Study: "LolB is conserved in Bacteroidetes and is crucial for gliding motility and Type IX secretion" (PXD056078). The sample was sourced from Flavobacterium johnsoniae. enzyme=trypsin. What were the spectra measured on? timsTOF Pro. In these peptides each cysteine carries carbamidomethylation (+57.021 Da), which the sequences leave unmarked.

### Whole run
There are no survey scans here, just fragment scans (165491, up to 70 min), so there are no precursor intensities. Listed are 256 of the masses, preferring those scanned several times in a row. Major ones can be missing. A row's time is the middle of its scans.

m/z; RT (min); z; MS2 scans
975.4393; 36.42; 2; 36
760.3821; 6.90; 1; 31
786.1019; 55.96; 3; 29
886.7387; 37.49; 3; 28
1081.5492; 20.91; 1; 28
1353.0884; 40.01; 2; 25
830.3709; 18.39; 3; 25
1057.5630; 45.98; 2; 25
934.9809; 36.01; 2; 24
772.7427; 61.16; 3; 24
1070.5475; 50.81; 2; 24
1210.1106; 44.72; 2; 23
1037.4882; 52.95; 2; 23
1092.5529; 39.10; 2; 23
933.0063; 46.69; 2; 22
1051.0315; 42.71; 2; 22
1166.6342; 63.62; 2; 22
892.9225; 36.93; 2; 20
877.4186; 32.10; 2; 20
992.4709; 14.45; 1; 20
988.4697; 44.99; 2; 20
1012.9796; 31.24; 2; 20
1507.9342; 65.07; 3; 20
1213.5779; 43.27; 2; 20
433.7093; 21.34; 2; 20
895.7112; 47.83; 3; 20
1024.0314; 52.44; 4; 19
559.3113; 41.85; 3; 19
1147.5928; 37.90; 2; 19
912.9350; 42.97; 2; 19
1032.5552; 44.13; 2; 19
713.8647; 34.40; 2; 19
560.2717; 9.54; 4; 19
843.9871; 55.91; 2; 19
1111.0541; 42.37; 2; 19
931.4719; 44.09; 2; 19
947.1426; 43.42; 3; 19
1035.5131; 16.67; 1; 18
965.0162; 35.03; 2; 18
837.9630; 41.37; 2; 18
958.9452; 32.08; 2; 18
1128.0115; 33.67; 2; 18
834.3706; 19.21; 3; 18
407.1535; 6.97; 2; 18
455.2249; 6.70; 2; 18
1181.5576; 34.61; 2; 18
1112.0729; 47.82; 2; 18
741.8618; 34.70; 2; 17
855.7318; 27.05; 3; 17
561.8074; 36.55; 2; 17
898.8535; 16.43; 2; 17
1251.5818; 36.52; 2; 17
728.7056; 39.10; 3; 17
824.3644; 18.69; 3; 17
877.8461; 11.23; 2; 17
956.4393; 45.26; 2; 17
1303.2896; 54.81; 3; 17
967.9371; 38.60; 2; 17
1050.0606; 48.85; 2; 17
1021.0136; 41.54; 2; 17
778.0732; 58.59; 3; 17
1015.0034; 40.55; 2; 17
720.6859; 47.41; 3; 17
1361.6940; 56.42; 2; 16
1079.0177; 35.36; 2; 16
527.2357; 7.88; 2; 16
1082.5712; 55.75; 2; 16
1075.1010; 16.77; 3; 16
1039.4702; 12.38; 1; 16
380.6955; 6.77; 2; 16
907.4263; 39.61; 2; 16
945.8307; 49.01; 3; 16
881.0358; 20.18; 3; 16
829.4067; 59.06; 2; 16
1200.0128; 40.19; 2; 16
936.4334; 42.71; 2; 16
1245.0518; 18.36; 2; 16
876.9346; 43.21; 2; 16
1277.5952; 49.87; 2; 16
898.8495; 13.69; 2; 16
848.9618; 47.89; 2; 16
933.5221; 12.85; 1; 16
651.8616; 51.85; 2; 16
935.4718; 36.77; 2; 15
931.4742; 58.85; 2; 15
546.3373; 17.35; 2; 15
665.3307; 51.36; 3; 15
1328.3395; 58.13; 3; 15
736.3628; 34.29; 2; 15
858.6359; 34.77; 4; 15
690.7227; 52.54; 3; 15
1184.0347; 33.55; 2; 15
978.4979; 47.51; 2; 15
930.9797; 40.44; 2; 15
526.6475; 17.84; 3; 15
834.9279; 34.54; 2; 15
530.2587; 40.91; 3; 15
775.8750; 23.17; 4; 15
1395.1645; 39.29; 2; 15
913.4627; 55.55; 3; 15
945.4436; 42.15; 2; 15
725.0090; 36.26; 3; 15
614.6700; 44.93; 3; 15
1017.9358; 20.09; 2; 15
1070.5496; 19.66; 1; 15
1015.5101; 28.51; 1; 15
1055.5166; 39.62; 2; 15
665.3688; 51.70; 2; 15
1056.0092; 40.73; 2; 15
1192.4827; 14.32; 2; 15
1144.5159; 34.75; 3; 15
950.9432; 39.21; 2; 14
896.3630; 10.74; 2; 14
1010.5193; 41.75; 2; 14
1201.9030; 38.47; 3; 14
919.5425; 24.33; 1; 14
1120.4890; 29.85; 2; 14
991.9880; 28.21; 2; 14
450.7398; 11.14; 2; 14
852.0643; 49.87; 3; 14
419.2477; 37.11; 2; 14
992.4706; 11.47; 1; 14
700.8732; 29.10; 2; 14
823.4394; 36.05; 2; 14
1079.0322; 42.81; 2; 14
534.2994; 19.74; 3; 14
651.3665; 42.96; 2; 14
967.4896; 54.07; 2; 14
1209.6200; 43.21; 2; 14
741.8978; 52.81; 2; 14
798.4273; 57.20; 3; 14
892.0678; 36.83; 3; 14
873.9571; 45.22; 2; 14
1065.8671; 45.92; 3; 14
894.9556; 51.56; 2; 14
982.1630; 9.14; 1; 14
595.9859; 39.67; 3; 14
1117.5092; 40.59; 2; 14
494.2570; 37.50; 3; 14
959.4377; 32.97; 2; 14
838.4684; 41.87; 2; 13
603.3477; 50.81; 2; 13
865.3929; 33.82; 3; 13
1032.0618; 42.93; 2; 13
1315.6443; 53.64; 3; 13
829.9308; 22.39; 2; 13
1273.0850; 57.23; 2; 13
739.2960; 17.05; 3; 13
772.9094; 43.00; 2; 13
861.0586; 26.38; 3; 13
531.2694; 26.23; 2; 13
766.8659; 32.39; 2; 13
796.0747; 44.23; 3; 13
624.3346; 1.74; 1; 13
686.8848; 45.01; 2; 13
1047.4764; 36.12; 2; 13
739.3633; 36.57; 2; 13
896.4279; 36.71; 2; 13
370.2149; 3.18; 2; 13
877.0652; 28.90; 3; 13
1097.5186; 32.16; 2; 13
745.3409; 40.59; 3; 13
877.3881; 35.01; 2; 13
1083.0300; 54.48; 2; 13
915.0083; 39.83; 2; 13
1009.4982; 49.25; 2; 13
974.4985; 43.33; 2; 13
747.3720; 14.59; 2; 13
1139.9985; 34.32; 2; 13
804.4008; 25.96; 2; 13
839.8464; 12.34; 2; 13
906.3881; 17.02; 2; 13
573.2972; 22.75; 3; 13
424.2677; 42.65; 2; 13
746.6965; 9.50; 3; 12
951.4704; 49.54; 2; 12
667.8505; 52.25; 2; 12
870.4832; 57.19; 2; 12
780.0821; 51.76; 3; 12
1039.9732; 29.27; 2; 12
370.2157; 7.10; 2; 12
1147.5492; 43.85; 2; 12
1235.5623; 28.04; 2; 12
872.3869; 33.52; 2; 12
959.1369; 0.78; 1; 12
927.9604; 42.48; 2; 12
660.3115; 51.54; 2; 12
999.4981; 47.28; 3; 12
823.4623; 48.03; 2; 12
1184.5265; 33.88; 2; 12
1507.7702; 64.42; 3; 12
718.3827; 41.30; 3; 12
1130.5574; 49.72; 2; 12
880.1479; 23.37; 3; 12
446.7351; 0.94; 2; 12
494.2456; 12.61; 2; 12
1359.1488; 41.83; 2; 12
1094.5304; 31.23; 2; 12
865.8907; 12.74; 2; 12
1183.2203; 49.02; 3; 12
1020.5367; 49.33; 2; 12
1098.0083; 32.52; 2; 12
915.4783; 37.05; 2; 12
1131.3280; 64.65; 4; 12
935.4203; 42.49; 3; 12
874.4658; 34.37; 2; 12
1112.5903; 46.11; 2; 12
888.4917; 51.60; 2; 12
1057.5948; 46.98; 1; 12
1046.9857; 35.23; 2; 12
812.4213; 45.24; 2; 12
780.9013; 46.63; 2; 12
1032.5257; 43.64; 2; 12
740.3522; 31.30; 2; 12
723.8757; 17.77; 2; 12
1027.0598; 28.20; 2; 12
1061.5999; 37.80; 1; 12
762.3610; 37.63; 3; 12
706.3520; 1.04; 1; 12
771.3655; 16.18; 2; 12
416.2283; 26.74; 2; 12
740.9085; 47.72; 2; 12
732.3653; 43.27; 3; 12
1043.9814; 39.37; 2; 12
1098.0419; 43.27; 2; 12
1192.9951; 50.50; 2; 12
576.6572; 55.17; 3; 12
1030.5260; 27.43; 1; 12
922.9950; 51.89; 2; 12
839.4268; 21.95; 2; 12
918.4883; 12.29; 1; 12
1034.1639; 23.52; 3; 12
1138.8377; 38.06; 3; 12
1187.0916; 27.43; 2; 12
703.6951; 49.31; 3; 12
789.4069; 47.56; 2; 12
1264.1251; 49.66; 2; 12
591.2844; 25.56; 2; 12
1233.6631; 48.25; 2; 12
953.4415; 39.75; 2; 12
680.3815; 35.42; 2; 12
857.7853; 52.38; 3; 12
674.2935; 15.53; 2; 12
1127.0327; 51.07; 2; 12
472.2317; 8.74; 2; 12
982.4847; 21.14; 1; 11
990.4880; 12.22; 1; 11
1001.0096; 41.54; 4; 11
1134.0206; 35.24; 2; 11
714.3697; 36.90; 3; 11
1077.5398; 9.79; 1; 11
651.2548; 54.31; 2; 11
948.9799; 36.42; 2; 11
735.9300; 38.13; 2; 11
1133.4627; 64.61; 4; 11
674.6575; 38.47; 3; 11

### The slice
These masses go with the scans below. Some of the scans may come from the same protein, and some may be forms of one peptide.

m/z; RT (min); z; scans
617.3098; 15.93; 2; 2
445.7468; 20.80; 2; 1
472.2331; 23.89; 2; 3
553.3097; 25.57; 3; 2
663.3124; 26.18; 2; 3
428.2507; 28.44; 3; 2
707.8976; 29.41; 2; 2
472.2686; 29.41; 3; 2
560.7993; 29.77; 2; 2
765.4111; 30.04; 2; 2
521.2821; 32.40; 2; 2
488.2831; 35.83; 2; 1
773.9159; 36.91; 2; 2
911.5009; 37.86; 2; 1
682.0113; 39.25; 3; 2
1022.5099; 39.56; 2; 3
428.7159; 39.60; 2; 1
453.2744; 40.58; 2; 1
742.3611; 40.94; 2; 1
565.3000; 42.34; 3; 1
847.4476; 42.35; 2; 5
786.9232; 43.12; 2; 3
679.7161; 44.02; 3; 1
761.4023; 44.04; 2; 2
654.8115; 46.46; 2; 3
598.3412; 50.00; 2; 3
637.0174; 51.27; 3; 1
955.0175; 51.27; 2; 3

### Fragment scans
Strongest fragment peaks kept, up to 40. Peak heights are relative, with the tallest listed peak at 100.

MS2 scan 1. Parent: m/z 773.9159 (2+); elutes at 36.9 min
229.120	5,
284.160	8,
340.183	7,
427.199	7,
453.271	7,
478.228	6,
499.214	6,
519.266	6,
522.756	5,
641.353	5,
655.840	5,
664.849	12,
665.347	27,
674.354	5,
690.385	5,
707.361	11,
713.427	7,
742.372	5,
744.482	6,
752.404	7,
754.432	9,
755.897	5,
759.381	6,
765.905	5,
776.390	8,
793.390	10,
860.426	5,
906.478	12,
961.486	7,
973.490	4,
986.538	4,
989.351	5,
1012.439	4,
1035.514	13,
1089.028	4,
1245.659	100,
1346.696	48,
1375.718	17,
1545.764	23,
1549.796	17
Matched peaks:
793.390,y7+
906.478,y8+ +I
1035.514,y9+ +E
1245.659,y11+ +PI
1346.696,y12+ +T
641.353,b6+
754.432,b7+ +I
664.849,y12-H2O++
665.347,y12-NH3++
284.160,b3-H2O+
453.271,int(PIEI)
Match: VTTPIEISMNSVQK
Match probability: 0.90
Competing matches: none close

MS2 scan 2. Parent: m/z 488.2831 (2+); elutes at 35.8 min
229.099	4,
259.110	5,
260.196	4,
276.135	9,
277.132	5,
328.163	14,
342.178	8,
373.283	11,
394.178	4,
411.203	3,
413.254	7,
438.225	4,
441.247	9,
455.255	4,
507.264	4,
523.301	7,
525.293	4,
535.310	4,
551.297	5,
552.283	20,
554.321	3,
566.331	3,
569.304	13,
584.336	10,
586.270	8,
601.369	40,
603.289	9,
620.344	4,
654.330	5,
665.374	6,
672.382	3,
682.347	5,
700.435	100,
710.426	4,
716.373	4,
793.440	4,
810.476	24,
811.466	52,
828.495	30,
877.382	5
Matched peaks:
260.196,y2+ +LK
373.283,y3+ +L
601.369,y5+ +NN
700.435,y6+ +V
828.495,y7+ +Q
276.135,b2+ +FQ
603.289,b5+ +VNN
716.373,b6+ +L
584.336,y5-NH3+
811.466,y7-NH3+
259.110,b2-NH3+
328.163,int(VNN)
342.178,int(QVN)
441.247,int(VNNL)
Match: FQVNNLLK
Match probability: 0.99
Competing matches: none close

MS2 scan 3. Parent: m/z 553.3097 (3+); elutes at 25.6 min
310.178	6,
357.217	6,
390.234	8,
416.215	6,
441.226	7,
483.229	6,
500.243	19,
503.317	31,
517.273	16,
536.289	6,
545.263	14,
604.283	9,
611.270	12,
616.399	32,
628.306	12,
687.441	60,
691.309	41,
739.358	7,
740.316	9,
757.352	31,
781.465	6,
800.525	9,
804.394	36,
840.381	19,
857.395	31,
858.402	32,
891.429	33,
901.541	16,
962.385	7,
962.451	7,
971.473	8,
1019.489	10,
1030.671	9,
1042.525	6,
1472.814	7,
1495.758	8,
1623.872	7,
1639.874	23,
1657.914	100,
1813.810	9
Matched peaks:
390.234,y3+ +KDK
503.317,y4+ +I
616.399,y5+ +L
687.441,y6+ +A
800.525,y7+ +L
1472.814,y13+
500.243,b5+
628.306,b6+ +Q
757.352,b7+ +E
858.402,b8+ +T
971.473,b9+ +L
1042.525,b10+ +A
483.229,b5-NH3+
611.270,b6-NH3+
740.316,b7-NH3+
840.381,b8-H2O+
1657.914,precursor+
Match: KGENAQETLALIKDK
Match probability: 0.99
Competing matches: none close
Likely interfering peptide: SGASISYMYK/2 at m/z 553.76, with y2+ 310.178, b5+ 416.215, y4+ 604.283, y5+ 691.309, y6+ 804.394, y7+ 891.429, y9+ 1019.489

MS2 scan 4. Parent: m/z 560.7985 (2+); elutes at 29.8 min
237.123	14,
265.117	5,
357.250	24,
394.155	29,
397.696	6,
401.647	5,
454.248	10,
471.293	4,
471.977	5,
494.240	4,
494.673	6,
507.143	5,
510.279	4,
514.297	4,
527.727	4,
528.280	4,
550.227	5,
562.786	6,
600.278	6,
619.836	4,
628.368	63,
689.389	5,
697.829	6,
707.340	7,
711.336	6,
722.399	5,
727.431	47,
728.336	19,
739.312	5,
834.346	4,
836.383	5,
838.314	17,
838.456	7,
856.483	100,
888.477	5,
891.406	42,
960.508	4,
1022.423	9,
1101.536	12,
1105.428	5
Matched peaks:
357.250,y3+ +PIK
628.368,y6+ +GVD
727.431,y7+ +V
856.483,y8+ +E
510.279,y9++ +Y
265.117,b2+ +TY
394.155,b3+ +E
838.456,y8-H2O+
237.123,a2+
Match: TYEVGVDPIK
Match probability: 0.99
Competing matches: none close

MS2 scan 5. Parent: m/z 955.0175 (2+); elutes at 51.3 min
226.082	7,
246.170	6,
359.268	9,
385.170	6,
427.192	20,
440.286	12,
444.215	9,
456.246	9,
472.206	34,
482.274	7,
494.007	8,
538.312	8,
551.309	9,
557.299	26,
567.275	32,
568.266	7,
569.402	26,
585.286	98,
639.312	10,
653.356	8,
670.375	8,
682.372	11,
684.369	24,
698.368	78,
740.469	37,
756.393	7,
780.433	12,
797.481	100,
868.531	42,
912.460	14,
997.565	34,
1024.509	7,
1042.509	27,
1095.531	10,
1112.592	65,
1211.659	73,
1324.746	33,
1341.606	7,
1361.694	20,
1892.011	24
Matched peaks:
359.268,y3+ +LVK
569.402,y5+ +PI
740.469,y7+ +GN
797.481,y8+ +G
868.531,y9+ +A
997.565,y10+ +E
1112.592,y11+ +D
1211.659,y12+ +V
1324.746,y13+ +I
472.206,b4+
585.286,b5+ +I
698.368,b6+ +I
912.460,b8+ +VD
567.275,b5-H2O+
568.266,b5-NH3+
1095.531,b10-NH3+
670.375,a6+
440.286,int(NIIV)
Match: DIENIIVDEAGGNPILVK
Match probability: 0.99
Competing matches: none close

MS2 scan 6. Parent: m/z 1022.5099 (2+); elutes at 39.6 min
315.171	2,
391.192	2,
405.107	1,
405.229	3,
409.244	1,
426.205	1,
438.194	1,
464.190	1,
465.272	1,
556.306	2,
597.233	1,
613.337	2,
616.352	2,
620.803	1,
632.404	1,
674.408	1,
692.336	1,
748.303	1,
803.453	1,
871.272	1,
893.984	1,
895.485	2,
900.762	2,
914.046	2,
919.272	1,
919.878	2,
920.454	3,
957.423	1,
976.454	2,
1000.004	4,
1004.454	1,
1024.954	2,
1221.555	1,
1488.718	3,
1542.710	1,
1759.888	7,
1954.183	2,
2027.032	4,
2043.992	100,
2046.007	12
Matched peaks:
405.229,y3+ +VMR
674.408,y6+ +GIV
803.453,y7+ +E
1488.718,y14+
1759.888,y17+ +TGI
556.306,b6+
613.337,b7+ +G
426.205,b5-NH3+
Match: VGQTGIGNNDDAVEGIVVMR
Match probability: 0.90
Competing matches: none close

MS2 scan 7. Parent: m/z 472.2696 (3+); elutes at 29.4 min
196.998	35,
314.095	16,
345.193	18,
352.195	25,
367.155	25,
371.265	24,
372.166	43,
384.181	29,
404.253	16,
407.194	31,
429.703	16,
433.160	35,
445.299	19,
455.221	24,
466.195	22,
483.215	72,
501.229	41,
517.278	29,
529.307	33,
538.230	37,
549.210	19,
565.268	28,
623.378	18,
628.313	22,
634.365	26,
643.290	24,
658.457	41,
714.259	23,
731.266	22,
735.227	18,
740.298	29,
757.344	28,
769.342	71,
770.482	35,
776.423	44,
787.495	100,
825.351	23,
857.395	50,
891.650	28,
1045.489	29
Matched peaks:
658.457,y6+
787.495,y7+ +E
628.313,b6+
757.344,b7+ +E
429.703,b8++ +T
483.215,b5-NH3+
Match: KGENAQETLALIK
Match probability: 0.90
Competing matches: none close

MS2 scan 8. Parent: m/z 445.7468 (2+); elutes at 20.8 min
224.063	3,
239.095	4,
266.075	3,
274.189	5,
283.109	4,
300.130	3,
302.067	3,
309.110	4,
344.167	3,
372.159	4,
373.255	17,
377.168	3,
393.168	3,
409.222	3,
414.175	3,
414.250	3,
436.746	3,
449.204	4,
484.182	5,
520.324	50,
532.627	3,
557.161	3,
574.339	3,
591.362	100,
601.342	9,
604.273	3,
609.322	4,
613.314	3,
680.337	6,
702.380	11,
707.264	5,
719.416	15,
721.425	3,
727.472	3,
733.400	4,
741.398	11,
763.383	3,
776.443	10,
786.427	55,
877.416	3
Matched peaks:
274.189,y2+ +VR
373.255,y3+ +V
520.324,y4+ +F
591.362,y5+ +A
719.416,y6+ +Q
776.443,y7+ +G
300.130,b3+ +NGQ
574.339,y5-NH3+
436.746,precursor-H2O++
Match: NGQAFVVR
Match probability: 0.99
Competing matches: none close

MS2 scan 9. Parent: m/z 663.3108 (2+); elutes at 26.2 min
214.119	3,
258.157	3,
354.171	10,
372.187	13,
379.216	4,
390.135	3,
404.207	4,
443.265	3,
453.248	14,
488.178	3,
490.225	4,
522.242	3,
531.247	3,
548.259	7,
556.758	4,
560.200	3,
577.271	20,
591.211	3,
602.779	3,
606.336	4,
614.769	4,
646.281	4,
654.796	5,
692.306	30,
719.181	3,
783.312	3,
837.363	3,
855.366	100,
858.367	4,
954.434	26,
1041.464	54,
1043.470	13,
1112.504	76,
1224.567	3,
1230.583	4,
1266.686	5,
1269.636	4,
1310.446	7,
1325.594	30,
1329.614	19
Matched peaks:
577.271,y5+
692.306,y6+ +D
855.366,y7+ +Y
954.434,y8+ +V
1041.464,y9+ +S
1112.504,y10+ +A
556.758,y10++
214.119,b2+ +NV
372.187,b4+ +AS
837.363,y7-H2O+
354.171,b4-H2O+
453.248,b5-H2O+
654.796,precursor-NH3++
Match: NVASVYDSSMPR
Match probability: 0.99
Competing matches: none close

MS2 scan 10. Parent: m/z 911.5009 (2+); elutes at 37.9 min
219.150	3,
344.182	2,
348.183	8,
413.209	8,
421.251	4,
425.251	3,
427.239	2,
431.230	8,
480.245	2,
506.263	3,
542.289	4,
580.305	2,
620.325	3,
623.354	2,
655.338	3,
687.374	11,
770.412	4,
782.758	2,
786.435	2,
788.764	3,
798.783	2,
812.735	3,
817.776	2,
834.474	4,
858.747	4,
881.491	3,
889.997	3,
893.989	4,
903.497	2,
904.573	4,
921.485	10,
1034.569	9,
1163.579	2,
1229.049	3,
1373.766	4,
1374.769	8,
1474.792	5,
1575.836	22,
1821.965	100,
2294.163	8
Matched peaks:
921.485,y8+
1034.569,y9+ +I
1373.766,y12+ +PIE
687.374,y12++
1474.792,y13+ +T
1575.836,y14+ +T
431.230,b4-H2O+
770.412,b7-H2O+
219.150,a2+
Match: FVTTPIEISMNSVQKK
Match probability: 0.90
Competing matches: none close

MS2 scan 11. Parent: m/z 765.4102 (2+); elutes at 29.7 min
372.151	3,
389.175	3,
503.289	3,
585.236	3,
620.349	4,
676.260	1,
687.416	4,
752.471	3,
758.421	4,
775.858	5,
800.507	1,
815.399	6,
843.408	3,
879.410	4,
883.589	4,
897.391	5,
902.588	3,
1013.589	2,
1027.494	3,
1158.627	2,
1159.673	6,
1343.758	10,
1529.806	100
Matched peaks:
1343.758,y12+
372.151,b4+
1027.494,b10+
1013.589,y9-NH3+
897.391,b9-NH3+
Match: GENAQETLALIKDK
Match probability: 0.60
Competing matches: anything else (confidence 0.40)

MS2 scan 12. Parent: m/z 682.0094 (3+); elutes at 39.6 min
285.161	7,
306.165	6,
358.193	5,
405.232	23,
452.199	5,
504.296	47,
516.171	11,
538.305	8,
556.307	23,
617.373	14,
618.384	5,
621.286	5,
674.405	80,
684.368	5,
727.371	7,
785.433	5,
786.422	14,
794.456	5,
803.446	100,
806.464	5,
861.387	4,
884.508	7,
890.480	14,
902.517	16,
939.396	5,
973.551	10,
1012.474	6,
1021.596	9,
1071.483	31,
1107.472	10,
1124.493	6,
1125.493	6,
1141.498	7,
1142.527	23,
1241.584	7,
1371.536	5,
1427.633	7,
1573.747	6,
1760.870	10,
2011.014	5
Same neutral mass as scan 6, in a different charge state and at about the same time. The peaks in common include that scan's b6+, y3+, y6+ and y7+.
Matched peaks:
306.165,y2+ +MR
405.232,y3+ +V
504.296,y4+ +V
617.373,y5+ +I
674.405,y6+ +G
803.446,y7+ +E
902.517,y8+ +V
973.551,y9+ +A
285.161,b3+ +VGQ
556.307,b6+ +TGI
727.371,b8+ +GN
1071.483,b11+ +NDD
1142.527,b12+ +A
1241.584,b13+ +V
1427.633,b15+ +EG
785.433,y7-H2O+
786.422,y7-NH3+
884.508,y8-H2O+
538.305,b6-H2O+
1124.493,b12-H2O+
1125.493,b12-NH3+
Match: VGQTGIGNNDDAVEGIVVMR
Match probability: 0.99
Competing matches: none close

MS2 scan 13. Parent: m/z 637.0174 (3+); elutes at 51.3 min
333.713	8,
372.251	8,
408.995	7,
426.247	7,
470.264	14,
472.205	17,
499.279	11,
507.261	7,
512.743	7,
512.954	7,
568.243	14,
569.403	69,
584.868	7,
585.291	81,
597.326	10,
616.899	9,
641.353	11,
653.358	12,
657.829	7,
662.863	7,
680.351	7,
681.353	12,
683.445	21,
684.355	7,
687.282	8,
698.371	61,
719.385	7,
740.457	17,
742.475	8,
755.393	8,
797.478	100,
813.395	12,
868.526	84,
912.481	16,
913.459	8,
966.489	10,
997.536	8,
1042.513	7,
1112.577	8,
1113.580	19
Same neutral mass as scan 5, in a different charge state and at about the same time. The peaks in common include scan 5's b5+, b6+, b8+, y5+, y7+, y8+, y9+ and y11+.
Matched peaks:
569.403,y5+
683.445,y6+ +N
740.457,y7+ +G
797.478,y8+ +G
868.526,y9+ +A
499.279,y10++ +E
1112.577,y11+ +D
472.205,b4+
585.291,b5+ +I
698.371,b6+ +I
912.481,b8+ +VD
333.713,y6-NH3++
426.247,y9-NH3++
597.326,y12-H2O++
680.351,b6-H2O+
681.353,b6-NH3+
470.264,int(IENI)
Match: DIENIIVDEAGGNPILVK
Match probability: 0.98
Competing matches: none close

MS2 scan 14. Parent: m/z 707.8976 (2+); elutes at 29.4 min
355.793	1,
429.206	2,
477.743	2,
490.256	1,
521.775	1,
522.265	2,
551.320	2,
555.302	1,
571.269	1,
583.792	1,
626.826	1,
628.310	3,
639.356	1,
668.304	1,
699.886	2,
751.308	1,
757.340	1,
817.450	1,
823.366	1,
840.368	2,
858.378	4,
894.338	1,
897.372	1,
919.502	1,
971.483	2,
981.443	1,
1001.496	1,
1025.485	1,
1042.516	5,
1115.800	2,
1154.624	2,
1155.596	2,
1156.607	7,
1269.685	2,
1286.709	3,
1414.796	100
Compared with scan 3, this peptide measures about 243.13 Da lighter. The peaks in common include that scan's b6+, b7+, b9+ and b10+.
Matched peaks:
1286.709,y12+
429.206,b4+
628.310,b6+ +AQ
757.340,b7+ +E
971.483,b9+ +TL
1042.516,b10+ +A
1155.596,b11+ +L
1269.685,y12-NH3+
840.368,b8-H2O+
1025.485,b10-NH3+
1414.796,precursor+
Match: KGENAQETLALIK
Match probability: 0.90
Competing matches: none close

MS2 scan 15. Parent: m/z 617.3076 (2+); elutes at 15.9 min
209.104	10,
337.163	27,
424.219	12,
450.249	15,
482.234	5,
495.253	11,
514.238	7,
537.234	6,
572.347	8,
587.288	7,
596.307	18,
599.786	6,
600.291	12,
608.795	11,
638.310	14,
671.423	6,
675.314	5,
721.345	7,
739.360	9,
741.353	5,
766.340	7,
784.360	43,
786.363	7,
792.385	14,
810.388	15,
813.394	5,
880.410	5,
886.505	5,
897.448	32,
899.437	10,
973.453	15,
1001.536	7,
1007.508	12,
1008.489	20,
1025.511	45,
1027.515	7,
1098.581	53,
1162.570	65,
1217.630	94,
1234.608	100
Matched peaks:
424.219,y3+ +YNK
495.253,y4+ +A
596.307,y5+ +T
784.360,y7+ +GM
897.448,y8+ +L
1025.511,y9+ +Q
1162.570,y10+ +H
209.104,b2+ +AH
337.163,b3+ +Q
450.249,b4+ +L
638.310,b6+ +GM
739.360,b7+ +T
810.388,b8+ +A
973.453,b9+ +Y
880.410,y8-NH3+
1007.508,y9-H2O+
1008.489,y9-NH3+
721.345,b7-H2O+
792.385,b8-H2O+
608.795,precursor-NH3++
Match: AHQLGMTAYNK
Match probability: 0.99
Competing matches: none close

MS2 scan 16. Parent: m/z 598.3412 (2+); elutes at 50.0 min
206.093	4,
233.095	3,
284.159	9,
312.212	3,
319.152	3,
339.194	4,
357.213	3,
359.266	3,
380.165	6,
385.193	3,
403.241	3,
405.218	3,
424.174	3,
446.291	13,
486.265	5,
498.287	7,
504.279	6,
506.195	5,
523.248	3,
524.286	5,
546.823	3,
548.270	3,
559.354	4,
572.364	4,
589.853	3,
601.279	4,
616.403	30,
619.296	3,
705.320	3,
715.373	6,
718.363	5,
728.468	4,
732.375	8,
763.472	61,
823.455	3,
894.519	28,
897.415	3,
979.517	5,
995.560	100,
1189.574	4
Matched peaks:
359.266,y3+ +VIK
616.403,y6+ +GLS
763.472,y7+ +F
894.519,y8+ +M
995.560,y9+ +T
498.287,y9++
284.159,b3-H2O+
619.296,b6-H2O+
732.375,b7-H2O+
233.095,int(TM)
357.213,int(GLSV)
380.165,int(TMF)
Match: SITMFGLSVIK
Match probability: 0.99
Competing matches: none close

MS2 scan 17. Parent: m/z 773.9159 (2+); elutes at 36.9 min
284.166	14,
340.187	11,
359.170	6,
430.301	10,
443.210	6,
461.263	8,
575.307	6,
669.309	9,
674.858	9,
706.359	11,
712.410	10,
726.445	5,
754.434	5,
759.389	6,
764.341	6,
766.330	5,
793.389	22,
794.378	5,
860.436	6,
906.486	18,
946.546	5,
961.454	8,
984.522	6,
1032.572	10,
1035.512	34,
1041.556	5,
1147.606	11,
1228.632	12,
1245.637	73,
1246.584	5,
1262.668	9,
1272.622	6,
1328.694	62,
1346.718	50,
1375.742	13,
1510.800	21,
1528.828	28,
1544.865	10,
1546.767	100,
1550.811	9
The same precursor as scan 1 and at about the same time. Recurring here: that scan's b7+, y7+, y8+, y9+, y11+ and y12+.
Matched peaks:
461.263,y4+
575.307,y5+ +N
706.359,y6+ +M
793.389,y7+ +S
906.486,y8+ +I
1035.512,y9+ +E
1245.637,y11+ +PI
1346.718,y12+ +T
754.434,b7+
1228.632,y11-NH3+
1328.694,y12-H2O+
284.166,b3-H2O+
340.187,int(PIE)
Match: VTTPIEISMNSVQK
Match probability: 0.99
Competing matches: none close

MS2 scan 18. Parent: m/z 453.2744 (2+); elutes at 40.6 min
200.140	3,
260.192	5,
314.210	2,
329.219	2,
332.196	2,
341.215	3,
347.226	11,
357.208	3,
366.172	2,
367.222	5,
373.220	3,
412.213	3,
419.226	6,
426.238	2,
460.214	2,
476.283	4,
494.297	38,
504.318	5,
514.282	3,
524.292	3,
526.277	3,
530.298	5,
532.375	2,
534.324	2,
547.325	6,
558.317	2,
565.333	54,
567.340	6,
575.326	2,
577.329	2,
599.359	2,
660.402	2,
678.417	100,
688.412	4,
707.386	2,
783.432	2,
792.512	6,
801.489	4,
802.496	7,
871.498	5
Matched peaks:
260.192,y2+ +LK
347.226,y3+ +S
494.297,y4+ +F
565.333,y5+ +A
678.417,y6+ +I
341.215,b3+ +NII
329.219,y3-H2O+
476.283,y4-H2O+
547.325,y5-H2O+
660.402,y6-H2O+
200.140,a2+
332.196,int(IAF)
419.226,int(IAFS)
Match: NIIAFSLK
Match probability: 0.99
Competing matches: none close

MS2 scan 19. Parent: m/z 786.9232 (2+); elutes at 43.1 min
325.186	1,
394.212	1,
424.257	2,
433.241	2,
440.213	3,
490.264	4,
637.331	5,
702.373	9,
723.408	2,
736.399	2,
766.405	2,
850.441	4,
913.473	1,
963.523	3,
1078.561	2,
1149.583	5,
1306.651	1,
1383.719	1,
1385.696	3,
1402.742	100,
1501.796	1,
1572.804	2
Matched peaks:
433.241,y4+
490.264,y5+ +G
637.331,y6+ +F
736.399,y7+ +V
850.441,y8+ +N
963.523,y9+ +L
1078.561,y10+ +D
1149.583,y11+ +A
1402.742,y14+ +PGV
1501.796,y15+ +V
325.186,b4+
424.257,b5+ +V
723.408,b8+ +ADL
1385.696,y14-NH3+
440.213,int(PGVAD)
Match: AVPGVADLNVFGGQTK
Match probability: 0.99
Competing matches: none close

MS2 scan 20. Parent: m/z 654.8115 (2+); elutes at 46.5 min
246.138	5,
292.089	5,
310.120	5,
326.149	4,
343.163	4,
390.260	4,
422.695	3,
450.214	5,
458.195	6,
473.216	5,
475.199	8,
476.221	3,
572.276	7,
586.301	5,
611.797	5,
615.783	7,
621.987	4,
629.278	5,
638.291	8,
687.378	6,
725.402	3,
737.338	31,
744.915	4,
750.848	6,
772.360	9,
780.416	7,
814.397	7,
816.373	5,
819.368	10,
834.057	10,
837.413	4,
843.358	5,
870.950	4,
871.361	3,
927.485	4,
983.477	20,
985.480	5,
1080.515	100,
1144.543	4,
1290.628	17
Matched peaks:
476.221,y3+ +WDR
737.338,y5+ +NF
983.477,y7+ +FV
1080.515,y8+ +P
326.149,b3+ +NNP
473.216,b4+ +F
572.276,b5+ +V
819.368,y6-NH3+
816.373,b7-NH3+
Match: NNPFVNFWDR
Match probability: 0.99
Competing matches: none close

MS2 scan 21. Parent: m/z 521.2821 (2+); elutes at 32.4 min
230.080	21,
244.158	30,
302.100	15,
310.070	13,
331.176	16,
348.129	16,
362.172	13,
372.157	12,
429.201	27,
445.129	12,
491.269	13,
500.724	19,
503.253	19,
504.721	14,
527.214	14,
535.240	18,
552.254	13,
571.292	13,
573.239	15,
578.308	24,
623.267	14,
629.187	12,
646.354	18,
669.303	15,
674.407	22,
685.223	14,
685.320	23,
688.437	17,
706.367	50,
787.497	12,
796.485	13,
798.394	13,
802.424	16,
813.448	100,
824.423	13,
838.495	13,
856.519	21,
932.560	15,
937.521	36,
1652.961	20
Matched peaks:
813.448,y7+
685.320,b6+
798.394,b7+ +L
Match: DLNDNILPK
Match probability: 0.90
Competing matches: none close

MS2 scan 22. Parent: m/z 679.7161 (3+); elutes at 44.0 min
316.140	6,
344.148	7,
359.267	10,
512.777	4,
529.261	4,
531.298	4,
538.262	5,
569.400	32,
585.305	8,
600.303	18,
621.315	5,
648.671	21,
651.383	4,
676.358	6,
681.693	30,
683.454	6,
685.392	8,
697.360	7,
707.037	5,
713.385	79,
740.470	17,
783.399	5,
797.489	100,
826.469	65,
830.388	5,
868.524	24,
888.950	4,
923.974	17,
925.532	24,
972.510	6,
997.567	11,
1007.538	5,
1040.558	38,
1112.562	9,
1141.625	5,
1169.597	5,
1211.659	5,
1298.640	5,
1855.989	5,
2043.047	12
Against scan 13, the neutral mass is about 128.10 Da heavier. Recurring here: scan 13's y5+, y6+, y7+, y8+ and y9+. Shifted by that mass: that scan's b4+ to 600.303 (b5+ here), b5+ to 713.385 (b6+ here), b6+ to 826.469 (b7+ here), b8+ to 1040.558 (b9+ here).
Matched peaks:
359.267,y3+ +LVK
569.400,y5+ +PI
683.454,y6+ +N
740.470,y7+ +G
797.489,y8+ +G
868.524,y9+ +A
997.567,y10+ +E
1211.659,y12+ +VD
600.303,b5+
713.385,b6+ +I
826.469,b7+ +I
925.532,b8+ +V
1040.558,b9+ +D
1169.597,b10+ +E
585.305,b10++
783.399,b15++
685.392,a6+
344.148,int(VDE)
Match: KDIENIIVDEAGGNPILVK
Match probability: 0.99
Competing matches: none close

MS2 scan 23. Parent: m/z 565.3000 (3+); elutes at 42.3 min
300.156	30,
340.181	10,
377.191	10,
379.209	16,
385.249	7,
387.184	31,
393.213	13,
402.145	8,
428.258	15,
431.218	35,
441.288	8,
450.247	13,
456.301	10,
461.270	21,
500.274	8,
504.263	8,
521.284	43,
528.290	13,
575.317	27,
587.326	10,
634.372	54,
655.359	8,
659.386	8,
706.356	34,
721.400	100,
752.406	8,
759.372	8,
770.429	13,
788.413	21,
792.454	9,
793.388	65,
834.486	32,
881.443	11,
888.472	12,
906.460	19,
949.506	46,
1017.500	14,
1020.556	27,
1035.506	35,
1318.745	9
Against scan 1, the neutral mass is about 147.06 Da heavier. The peaks in common include that scan's y7+, y8+ and y9+. Shifted by that mass: that scan's b6+ to 788.413 (b7+ here).
Matched peaks:
461.270,y4+
575.317,y5+ +N
706.356,y6+ +M
793.388,y7+ +S
906.460,y8+ +I
1035.506,y9+ +E
659.386,b6+
788.413,b7+ +E
888.472,y8-H2O+
1017.500,y9-H2O+
528.290,b5-H2O+
300.156,int(TTP)
Match: FVTTPIEISMNSVQK
Match probability: 0.90
Competing matches: none close

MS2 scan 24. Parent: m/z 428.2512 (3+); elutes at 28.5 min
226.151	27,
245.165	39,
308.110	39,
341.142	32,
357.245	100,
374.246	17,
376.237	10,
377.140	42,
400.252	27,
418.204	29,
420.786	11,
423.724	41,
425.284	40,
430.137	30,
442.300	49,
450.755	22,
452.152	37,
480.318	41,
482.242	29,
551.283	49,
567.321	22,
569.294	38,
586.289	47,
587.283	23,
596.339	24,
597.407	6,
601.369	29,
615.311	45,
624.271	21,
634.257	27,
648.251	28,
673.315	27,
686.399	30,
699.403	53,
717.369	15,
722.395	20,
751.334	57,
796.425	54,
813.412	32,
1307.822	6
Matched peaks:
357.245,y3+ +LPK
699.403,y6+ +DNI
813.412,b7+
796.425,y7-NH3+
567.321,b5-NH3+
Match: IKDLNDNILPK
Match probability: 0.90
Competing matches: none close

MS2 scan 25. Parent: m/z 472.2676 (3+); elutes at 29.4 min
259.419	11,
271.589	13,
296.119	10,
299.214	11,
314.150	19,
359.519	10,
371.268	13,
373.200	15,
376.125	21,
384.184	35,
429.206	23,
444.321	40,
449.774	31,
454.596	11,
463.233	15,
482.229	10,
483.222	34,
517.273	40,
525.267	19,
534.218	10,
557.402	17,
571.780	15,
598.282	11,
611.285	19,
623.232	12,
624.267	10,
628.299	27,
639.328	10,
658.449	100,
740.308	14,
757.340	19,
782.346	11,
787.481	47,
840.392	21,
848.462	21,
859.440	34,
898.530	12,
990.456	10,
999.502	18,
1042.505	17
Same neutral mass as scan 14, in a different charge state and at about the same time. The peaks in common include that scan's b4+, b6+, b7+ and b10+.
Matched peaks:
444.321,y4+
557.402,y5+ +L
658.449,y6+ +T
787.481,y7+ +E
429.206,b4+
628.299,b6+ +AQ
757.340,b7+ +E
1042.505,b10+ +TLA
898.530,y8-NH3+
449.774,y8-NH3++
482.229,b5-H2O+
483.222,b5-NH3+
611.285,b6-NH3+
740.308,b7-NH3+
840.392,b8-H2O+
Match: KGENAQETLALIK
Match probability: 0.99
Competing matches: none close

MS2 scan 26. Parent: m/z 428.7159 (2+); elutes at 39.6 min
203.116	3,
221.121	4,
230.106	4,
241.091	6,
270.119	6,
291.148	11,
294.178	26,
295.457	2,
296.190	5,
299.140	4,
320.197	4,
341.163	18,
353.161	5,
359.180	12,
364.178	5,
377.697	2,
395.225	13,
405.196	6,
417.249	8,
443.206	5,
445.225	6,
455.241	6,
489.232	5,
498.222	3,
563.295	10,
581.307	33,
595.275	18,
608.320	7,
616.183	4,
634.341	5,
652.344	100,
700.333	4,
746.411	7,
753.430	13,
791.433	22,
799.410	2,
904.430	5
Matched peaks:
294.178,y2+ +FK
395.225,y3+ +T
581.307,y4+ +W
652.344,y5+ +A
799.410,y6+ +F
563.295,y4-H2O+
634.341,y5-H2O+
Match: GFAWTFK
Match probability: 0.90
Competing matches: none close

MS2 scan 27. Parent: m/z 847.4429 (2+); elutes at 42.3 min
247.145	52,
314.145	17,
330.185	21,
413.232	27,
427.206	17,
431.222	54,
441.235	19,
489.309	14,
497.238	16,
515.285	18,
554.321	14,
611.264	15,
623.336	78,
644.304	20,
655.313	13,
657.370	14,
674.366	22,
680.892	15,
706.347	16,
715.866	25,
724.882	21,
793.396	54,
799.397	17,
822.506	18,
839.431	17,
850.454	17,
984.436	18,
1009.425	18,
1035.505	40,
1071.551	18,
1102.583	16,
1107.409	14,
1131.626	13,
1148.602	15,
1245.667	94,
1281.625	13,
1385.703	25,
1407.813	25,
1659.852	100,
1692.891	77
The same neutral mass as scan 23, at another charge and at about the same time. The peaks in common include scan 23's y6+, y7+ and y9+.
Matched peaks:
706.347,y6+
793.396,y7+ +S
1035.505,y9+ +EI
1148.602,y10+ +I
1245.667,y11+ +P
623.336,y11++
247.145,b2+ +FV
715.866,y13-NH3++
330.185,b3-H2O+
431.222,b4-H2O+
441.235,int(TPIE)
Match: FVTTPIEISMNSVQK
Match probability: 0.90
Competing matches: none close

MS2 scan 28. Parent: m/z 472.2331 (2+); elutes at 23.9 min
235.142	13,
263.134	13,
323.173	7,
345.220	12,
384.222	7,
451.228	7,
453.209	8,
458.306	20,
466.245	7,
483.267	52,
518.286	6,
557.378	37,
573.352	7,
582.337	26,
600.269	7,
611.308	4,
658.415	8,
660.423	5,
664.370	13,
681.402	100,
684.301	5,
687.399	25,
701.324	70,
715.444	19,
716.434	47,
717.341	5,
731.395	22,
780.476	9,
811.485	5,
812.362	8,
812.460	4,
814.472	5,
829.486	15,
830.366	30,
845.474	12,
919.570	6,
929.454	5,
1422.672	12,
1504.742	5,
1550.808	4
Matched peaks:
453.209,y3+ +YDR
600.269,y4+ +F
701.324,y5+ +T
830.366,y6+ +E
684.301,y5-NH3+
812.362,y6-H2O+
Match: IETFYDR
Match probability: 0.99
Competing matches: none close
Likely interfering peptide: LNGTVIVAR/2 at m/z 471.79, with y4+ 458.306, y5+ 557.378, y7+ 715.444, y8+ 829.486

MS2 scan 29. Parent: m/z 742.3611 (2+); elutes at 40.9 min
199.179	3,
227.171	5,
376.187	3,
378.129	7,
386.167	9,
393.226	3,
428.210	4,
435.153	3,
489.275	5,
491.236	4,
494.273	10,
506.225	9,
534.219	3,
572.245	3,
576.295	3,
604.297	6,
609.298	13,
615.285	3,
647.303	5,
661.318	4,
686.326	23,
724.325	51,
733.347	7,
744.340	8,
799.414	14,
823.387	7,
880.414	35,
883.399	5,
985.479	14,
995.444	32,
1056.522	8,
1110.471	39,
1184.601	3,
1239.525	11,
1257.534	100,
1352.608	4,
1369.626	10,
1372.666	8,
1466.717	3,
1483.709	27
Matched peaks:
393.226,y3+ +FAR
494.273,y4+ +T
609.298,y5+ +D
724.325,y6+ +D
823.387,y7+ +V
880.414,y8+ +G
995.444,y9+ +D
1110.471,y10+ +D
1257.534,y11+ +F
227.171,b2+ +II
489.275,b4+ +FD
604.297,b5+ +D
661.318,b6+ +G
1239.525,y11-H2O+
1352.608,y12-H2O+
199.179,a2+
733.347,precursor-H2O++
1483.709,precursor+
376.187,int(IFD)
378.129,int(FDD)
435.153,int(FDDG)
Match: IIFDDGVDDTFAR
Match probability: 0.99
Competing matches: none close
Likely interfering peptide: IGEQAWIAYYNR/2 at m/z 742.37, with b4+ 428.210, y4+ 615.285, y5+ 686.326, y6+ 799.414, y8+ 1056.522

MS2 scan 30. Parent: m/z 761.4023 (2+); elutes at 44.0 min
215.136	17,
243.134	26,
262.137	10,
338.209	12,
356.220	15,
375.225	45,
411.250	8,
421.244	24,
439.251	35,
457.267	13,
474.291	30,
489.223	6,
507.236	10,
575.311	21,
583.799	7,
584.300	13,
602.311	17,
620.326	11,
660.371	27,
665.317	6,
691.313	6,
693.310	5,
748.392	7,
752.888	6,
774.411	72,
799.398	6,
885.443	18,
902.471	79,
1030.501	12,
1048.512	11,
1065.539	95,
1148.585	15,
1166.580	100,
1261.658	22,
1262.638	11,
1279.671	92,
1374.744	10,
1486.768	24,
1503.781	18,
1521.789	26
Matched peaks:
262.137,y2+ +DK
375.225,y3+ +I
474.291,y4+ +V
660.371,y5+ +W
774.411,y6+ +N
902.471,y7+ +Q
1065.539,y8+ +Y
1166.580,y9+ +T
583.799,y9++
1279.671,y10+ +L
243.134,b2+ +EL
356.220,b3+ +L
457.267,b4+ +T
620.326,b5+ +Y
748.392,b6+ +Q
1048.512,b8+ +NW
885.443,y7-NH3+
1148.585,y9-H2O+
1261.658,y10-H2O+
1262.638,y10-NH3+
1374.744,y11-H2O+
338.209,b3-H2O+
439.251,b4-H2O+
602.311,b5-H2O+
1030.501,b8-H2O+
215.136,a2+
752.888,precursor-NH3++
1521.789,precursor+
Match: ELLTYQNWVIDK
Match probability: 0.99
Competing matches: none close

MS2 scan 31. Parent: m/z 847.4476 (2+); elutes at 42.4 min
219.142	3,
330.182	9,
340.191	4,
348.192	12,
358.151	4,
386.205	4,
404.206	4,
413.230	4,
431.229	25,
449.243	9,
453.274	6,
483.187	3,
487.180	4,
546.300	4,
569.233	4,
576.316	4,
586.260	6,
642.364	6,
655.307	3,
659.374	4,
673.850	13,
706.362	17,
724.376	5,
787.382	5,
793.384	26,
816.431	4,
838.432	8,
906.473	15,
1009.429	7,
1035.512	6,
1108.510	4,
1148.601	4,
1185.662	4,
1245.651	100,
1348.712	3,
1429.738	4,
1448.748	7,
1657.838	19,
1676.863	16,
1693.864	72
Same neutral mass as scan 23, at another charge and at about the same time. Recurring here: scan 23's b6+, y6+, y7+, y8+ and y9+.
Matched peaks:
706.362,y6+
793.384,y7+ +S
906.473,y8+ +I
1035.512,y9+ +E
1148.601,y10+ +I
1245.651,y11+ +P
673.850,y12++ +T
724.376,y13++ +T
348.192,b3+ +FVT
449.243,b4+ +T
546.300,b5+ +P
659.374,b6+ +I
1429.738,y13-H2O+
330.182,b3-H2O+
431.229,b4-H2O+
838.432,precursor-H2O++
453.274,int(PIEI)
Match: FVTTPIEISMNSVQK
Match probability: 0.99
Competing matches: none close

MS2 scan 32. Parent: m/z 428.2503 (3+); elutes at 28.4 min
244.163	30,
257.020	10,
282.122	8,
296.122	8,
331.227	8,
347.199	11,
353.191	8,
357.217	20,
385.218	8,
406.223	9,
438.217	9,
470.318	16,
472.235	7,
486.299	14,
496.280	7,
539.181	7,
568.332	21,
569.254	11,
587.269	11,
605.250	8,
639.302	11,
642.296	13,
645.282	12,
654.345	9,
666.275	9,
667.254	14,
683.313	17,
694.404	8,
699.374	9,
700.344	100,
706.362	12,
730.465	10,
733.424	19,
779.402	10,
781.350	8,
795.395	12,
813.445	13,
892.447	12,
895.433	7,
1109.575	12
Matched peaks:
244.163,y2+ +PK
813.445,y7+
357.217,b3+ +IKD
699.374,b6+ +LND
795.395,b7-H2O+
Match: IKDLNDNILPK
Match probability: 0.90
Competing matches: none close

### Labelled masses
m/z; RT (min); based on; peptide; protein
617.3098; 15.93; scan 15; AHQLGMTAYNK; Heavy metal efflux pump, CzcA family (A5FGC2)
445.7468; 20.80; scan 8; NGQAFVVR; Heavy metal efflux pump, CzcA family (A5FGC2)
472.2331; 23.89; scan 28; IETFYDR; Heavy metal efflux pump, CzcA family (A5FGC2)
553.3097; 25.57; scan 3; KGENAQETLALIKDK; Heavy metal efflux pump, CzcA family (A5FGC2)
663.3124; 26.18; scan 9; NVASVYDSSMPR; Heavy metal efflux pump, CzcA family (A5FGC2)
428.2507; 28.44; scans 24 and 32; IKDLNDNILPK; Heavy metal efflux pump, CzcA family (A5FGC2)
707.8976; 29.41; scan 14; KGENAQETLALIK; Heavy metal efflux pump, CzcA family (A5FGC2)
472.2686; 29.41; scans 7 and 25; KGENAQETLALIK; Heavy metal efflux pump, CzcA family (A5FGC2)
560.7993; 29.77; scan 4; TYEVGVDPIK; Heavy metal efflux pump, CzcA family (A5FGC2)
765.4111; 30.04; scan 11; GENAQETLALIKDK (uncertain); Heavy metal efflux pump, CzcA family (A5FGC2), if the peptide is right
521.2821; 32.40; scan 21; DLNDNILPK; Heavy metal efflux pump, CzcA family (A5FGC2)
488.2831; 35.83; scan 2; FQVNNLLK; Heavy metal efflux pump, CzcA family (A5FGC2)
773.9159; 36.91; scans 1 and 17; VTTPIEISMNSVQK; Heavy metal efflux pump, CzcA family (A5FGC2)
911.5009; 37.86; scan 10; FVTTPIEISMNSVQKK; Heavy metal efflux pump, CzcA family (A5FGC2)
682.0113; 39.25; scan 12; VGQTGIGNNDDAVEGIVVMR; Heavy metal efflux pump, CzcA family (A5FGC2)
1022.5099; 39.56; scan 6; VGQTGIGNNDDAVEGIVVMR; Heavy metal efflux pump, CzcA family (A5FGC2)
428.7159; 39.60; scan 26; GFAWTFK; Heavy metal efflux pump, CzcA family (A5FGC2)
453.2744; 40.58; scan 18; NIIAFSLK; Heavy metal efflux pump, CzcA family (A5FGC2)
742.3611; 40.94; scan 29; IIFDDGVDDTFAR; Heavy metal efflux pump, CzcA family (A5FGC2)
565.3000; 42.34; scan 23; FVTTPIEISMNSVQK; Heavy metal efflux pump, CzcA family (A5FGC2)
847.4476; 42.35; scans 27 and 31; FVTTPIEISMNSVQK; Heavy metal efflux pump, CzcA family (A5FGC2)
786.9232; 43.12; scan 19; AVPGVADLNVFGGQTK; Heavy metal efflux pump, CzcA family (A5FGC2)
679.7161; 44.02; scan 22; KDIENIIVDEAGGNPILVK; Heavy metal efflux pump, CzcA family (A5FGC2)
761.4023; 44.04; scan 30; ELLTYQNWVIDK; Heavy metal efflux pump, CzcA family (A5FGC2)
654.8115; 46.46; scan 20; NNPFVNFWDR; Heavy metal efflux pump, CzcA family (A5FGC2)
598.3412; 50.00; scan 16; SITMFGLSVIK; Heavy metal efflux pump, CzcA family (A5FGC2)
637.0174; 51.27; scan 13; DIENIIVDEAGGNPILVK; Heavy metal efflux pump, CzcA family (A5FGC2)
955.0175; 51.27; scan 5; DIENIIVDEAGGNPILVK; Heavy metal efflux pump, CzcA family (A5FGC2)

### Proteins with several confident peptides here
- Scans 1, 2, 3, 4, 5, 6, 7, 8, 9, 10, 12, 13, 14, 15, 16, 17, 18, 19, 20, 21, 22, 23, 24, 25, 26, 27, 28, 29, 30, 31 and 32: 23 peptides of Heavy metal efflux pump, CzcA family (Fjoh_2731, A5FGC2). These scans cover residues 7-14, 67-82, 87-118, 154-165, 169-194, 224-231, 240-316, 320-326, 419-429, 510-519 and 524-530 of its 1032 residues. Scan 11 may belong here too.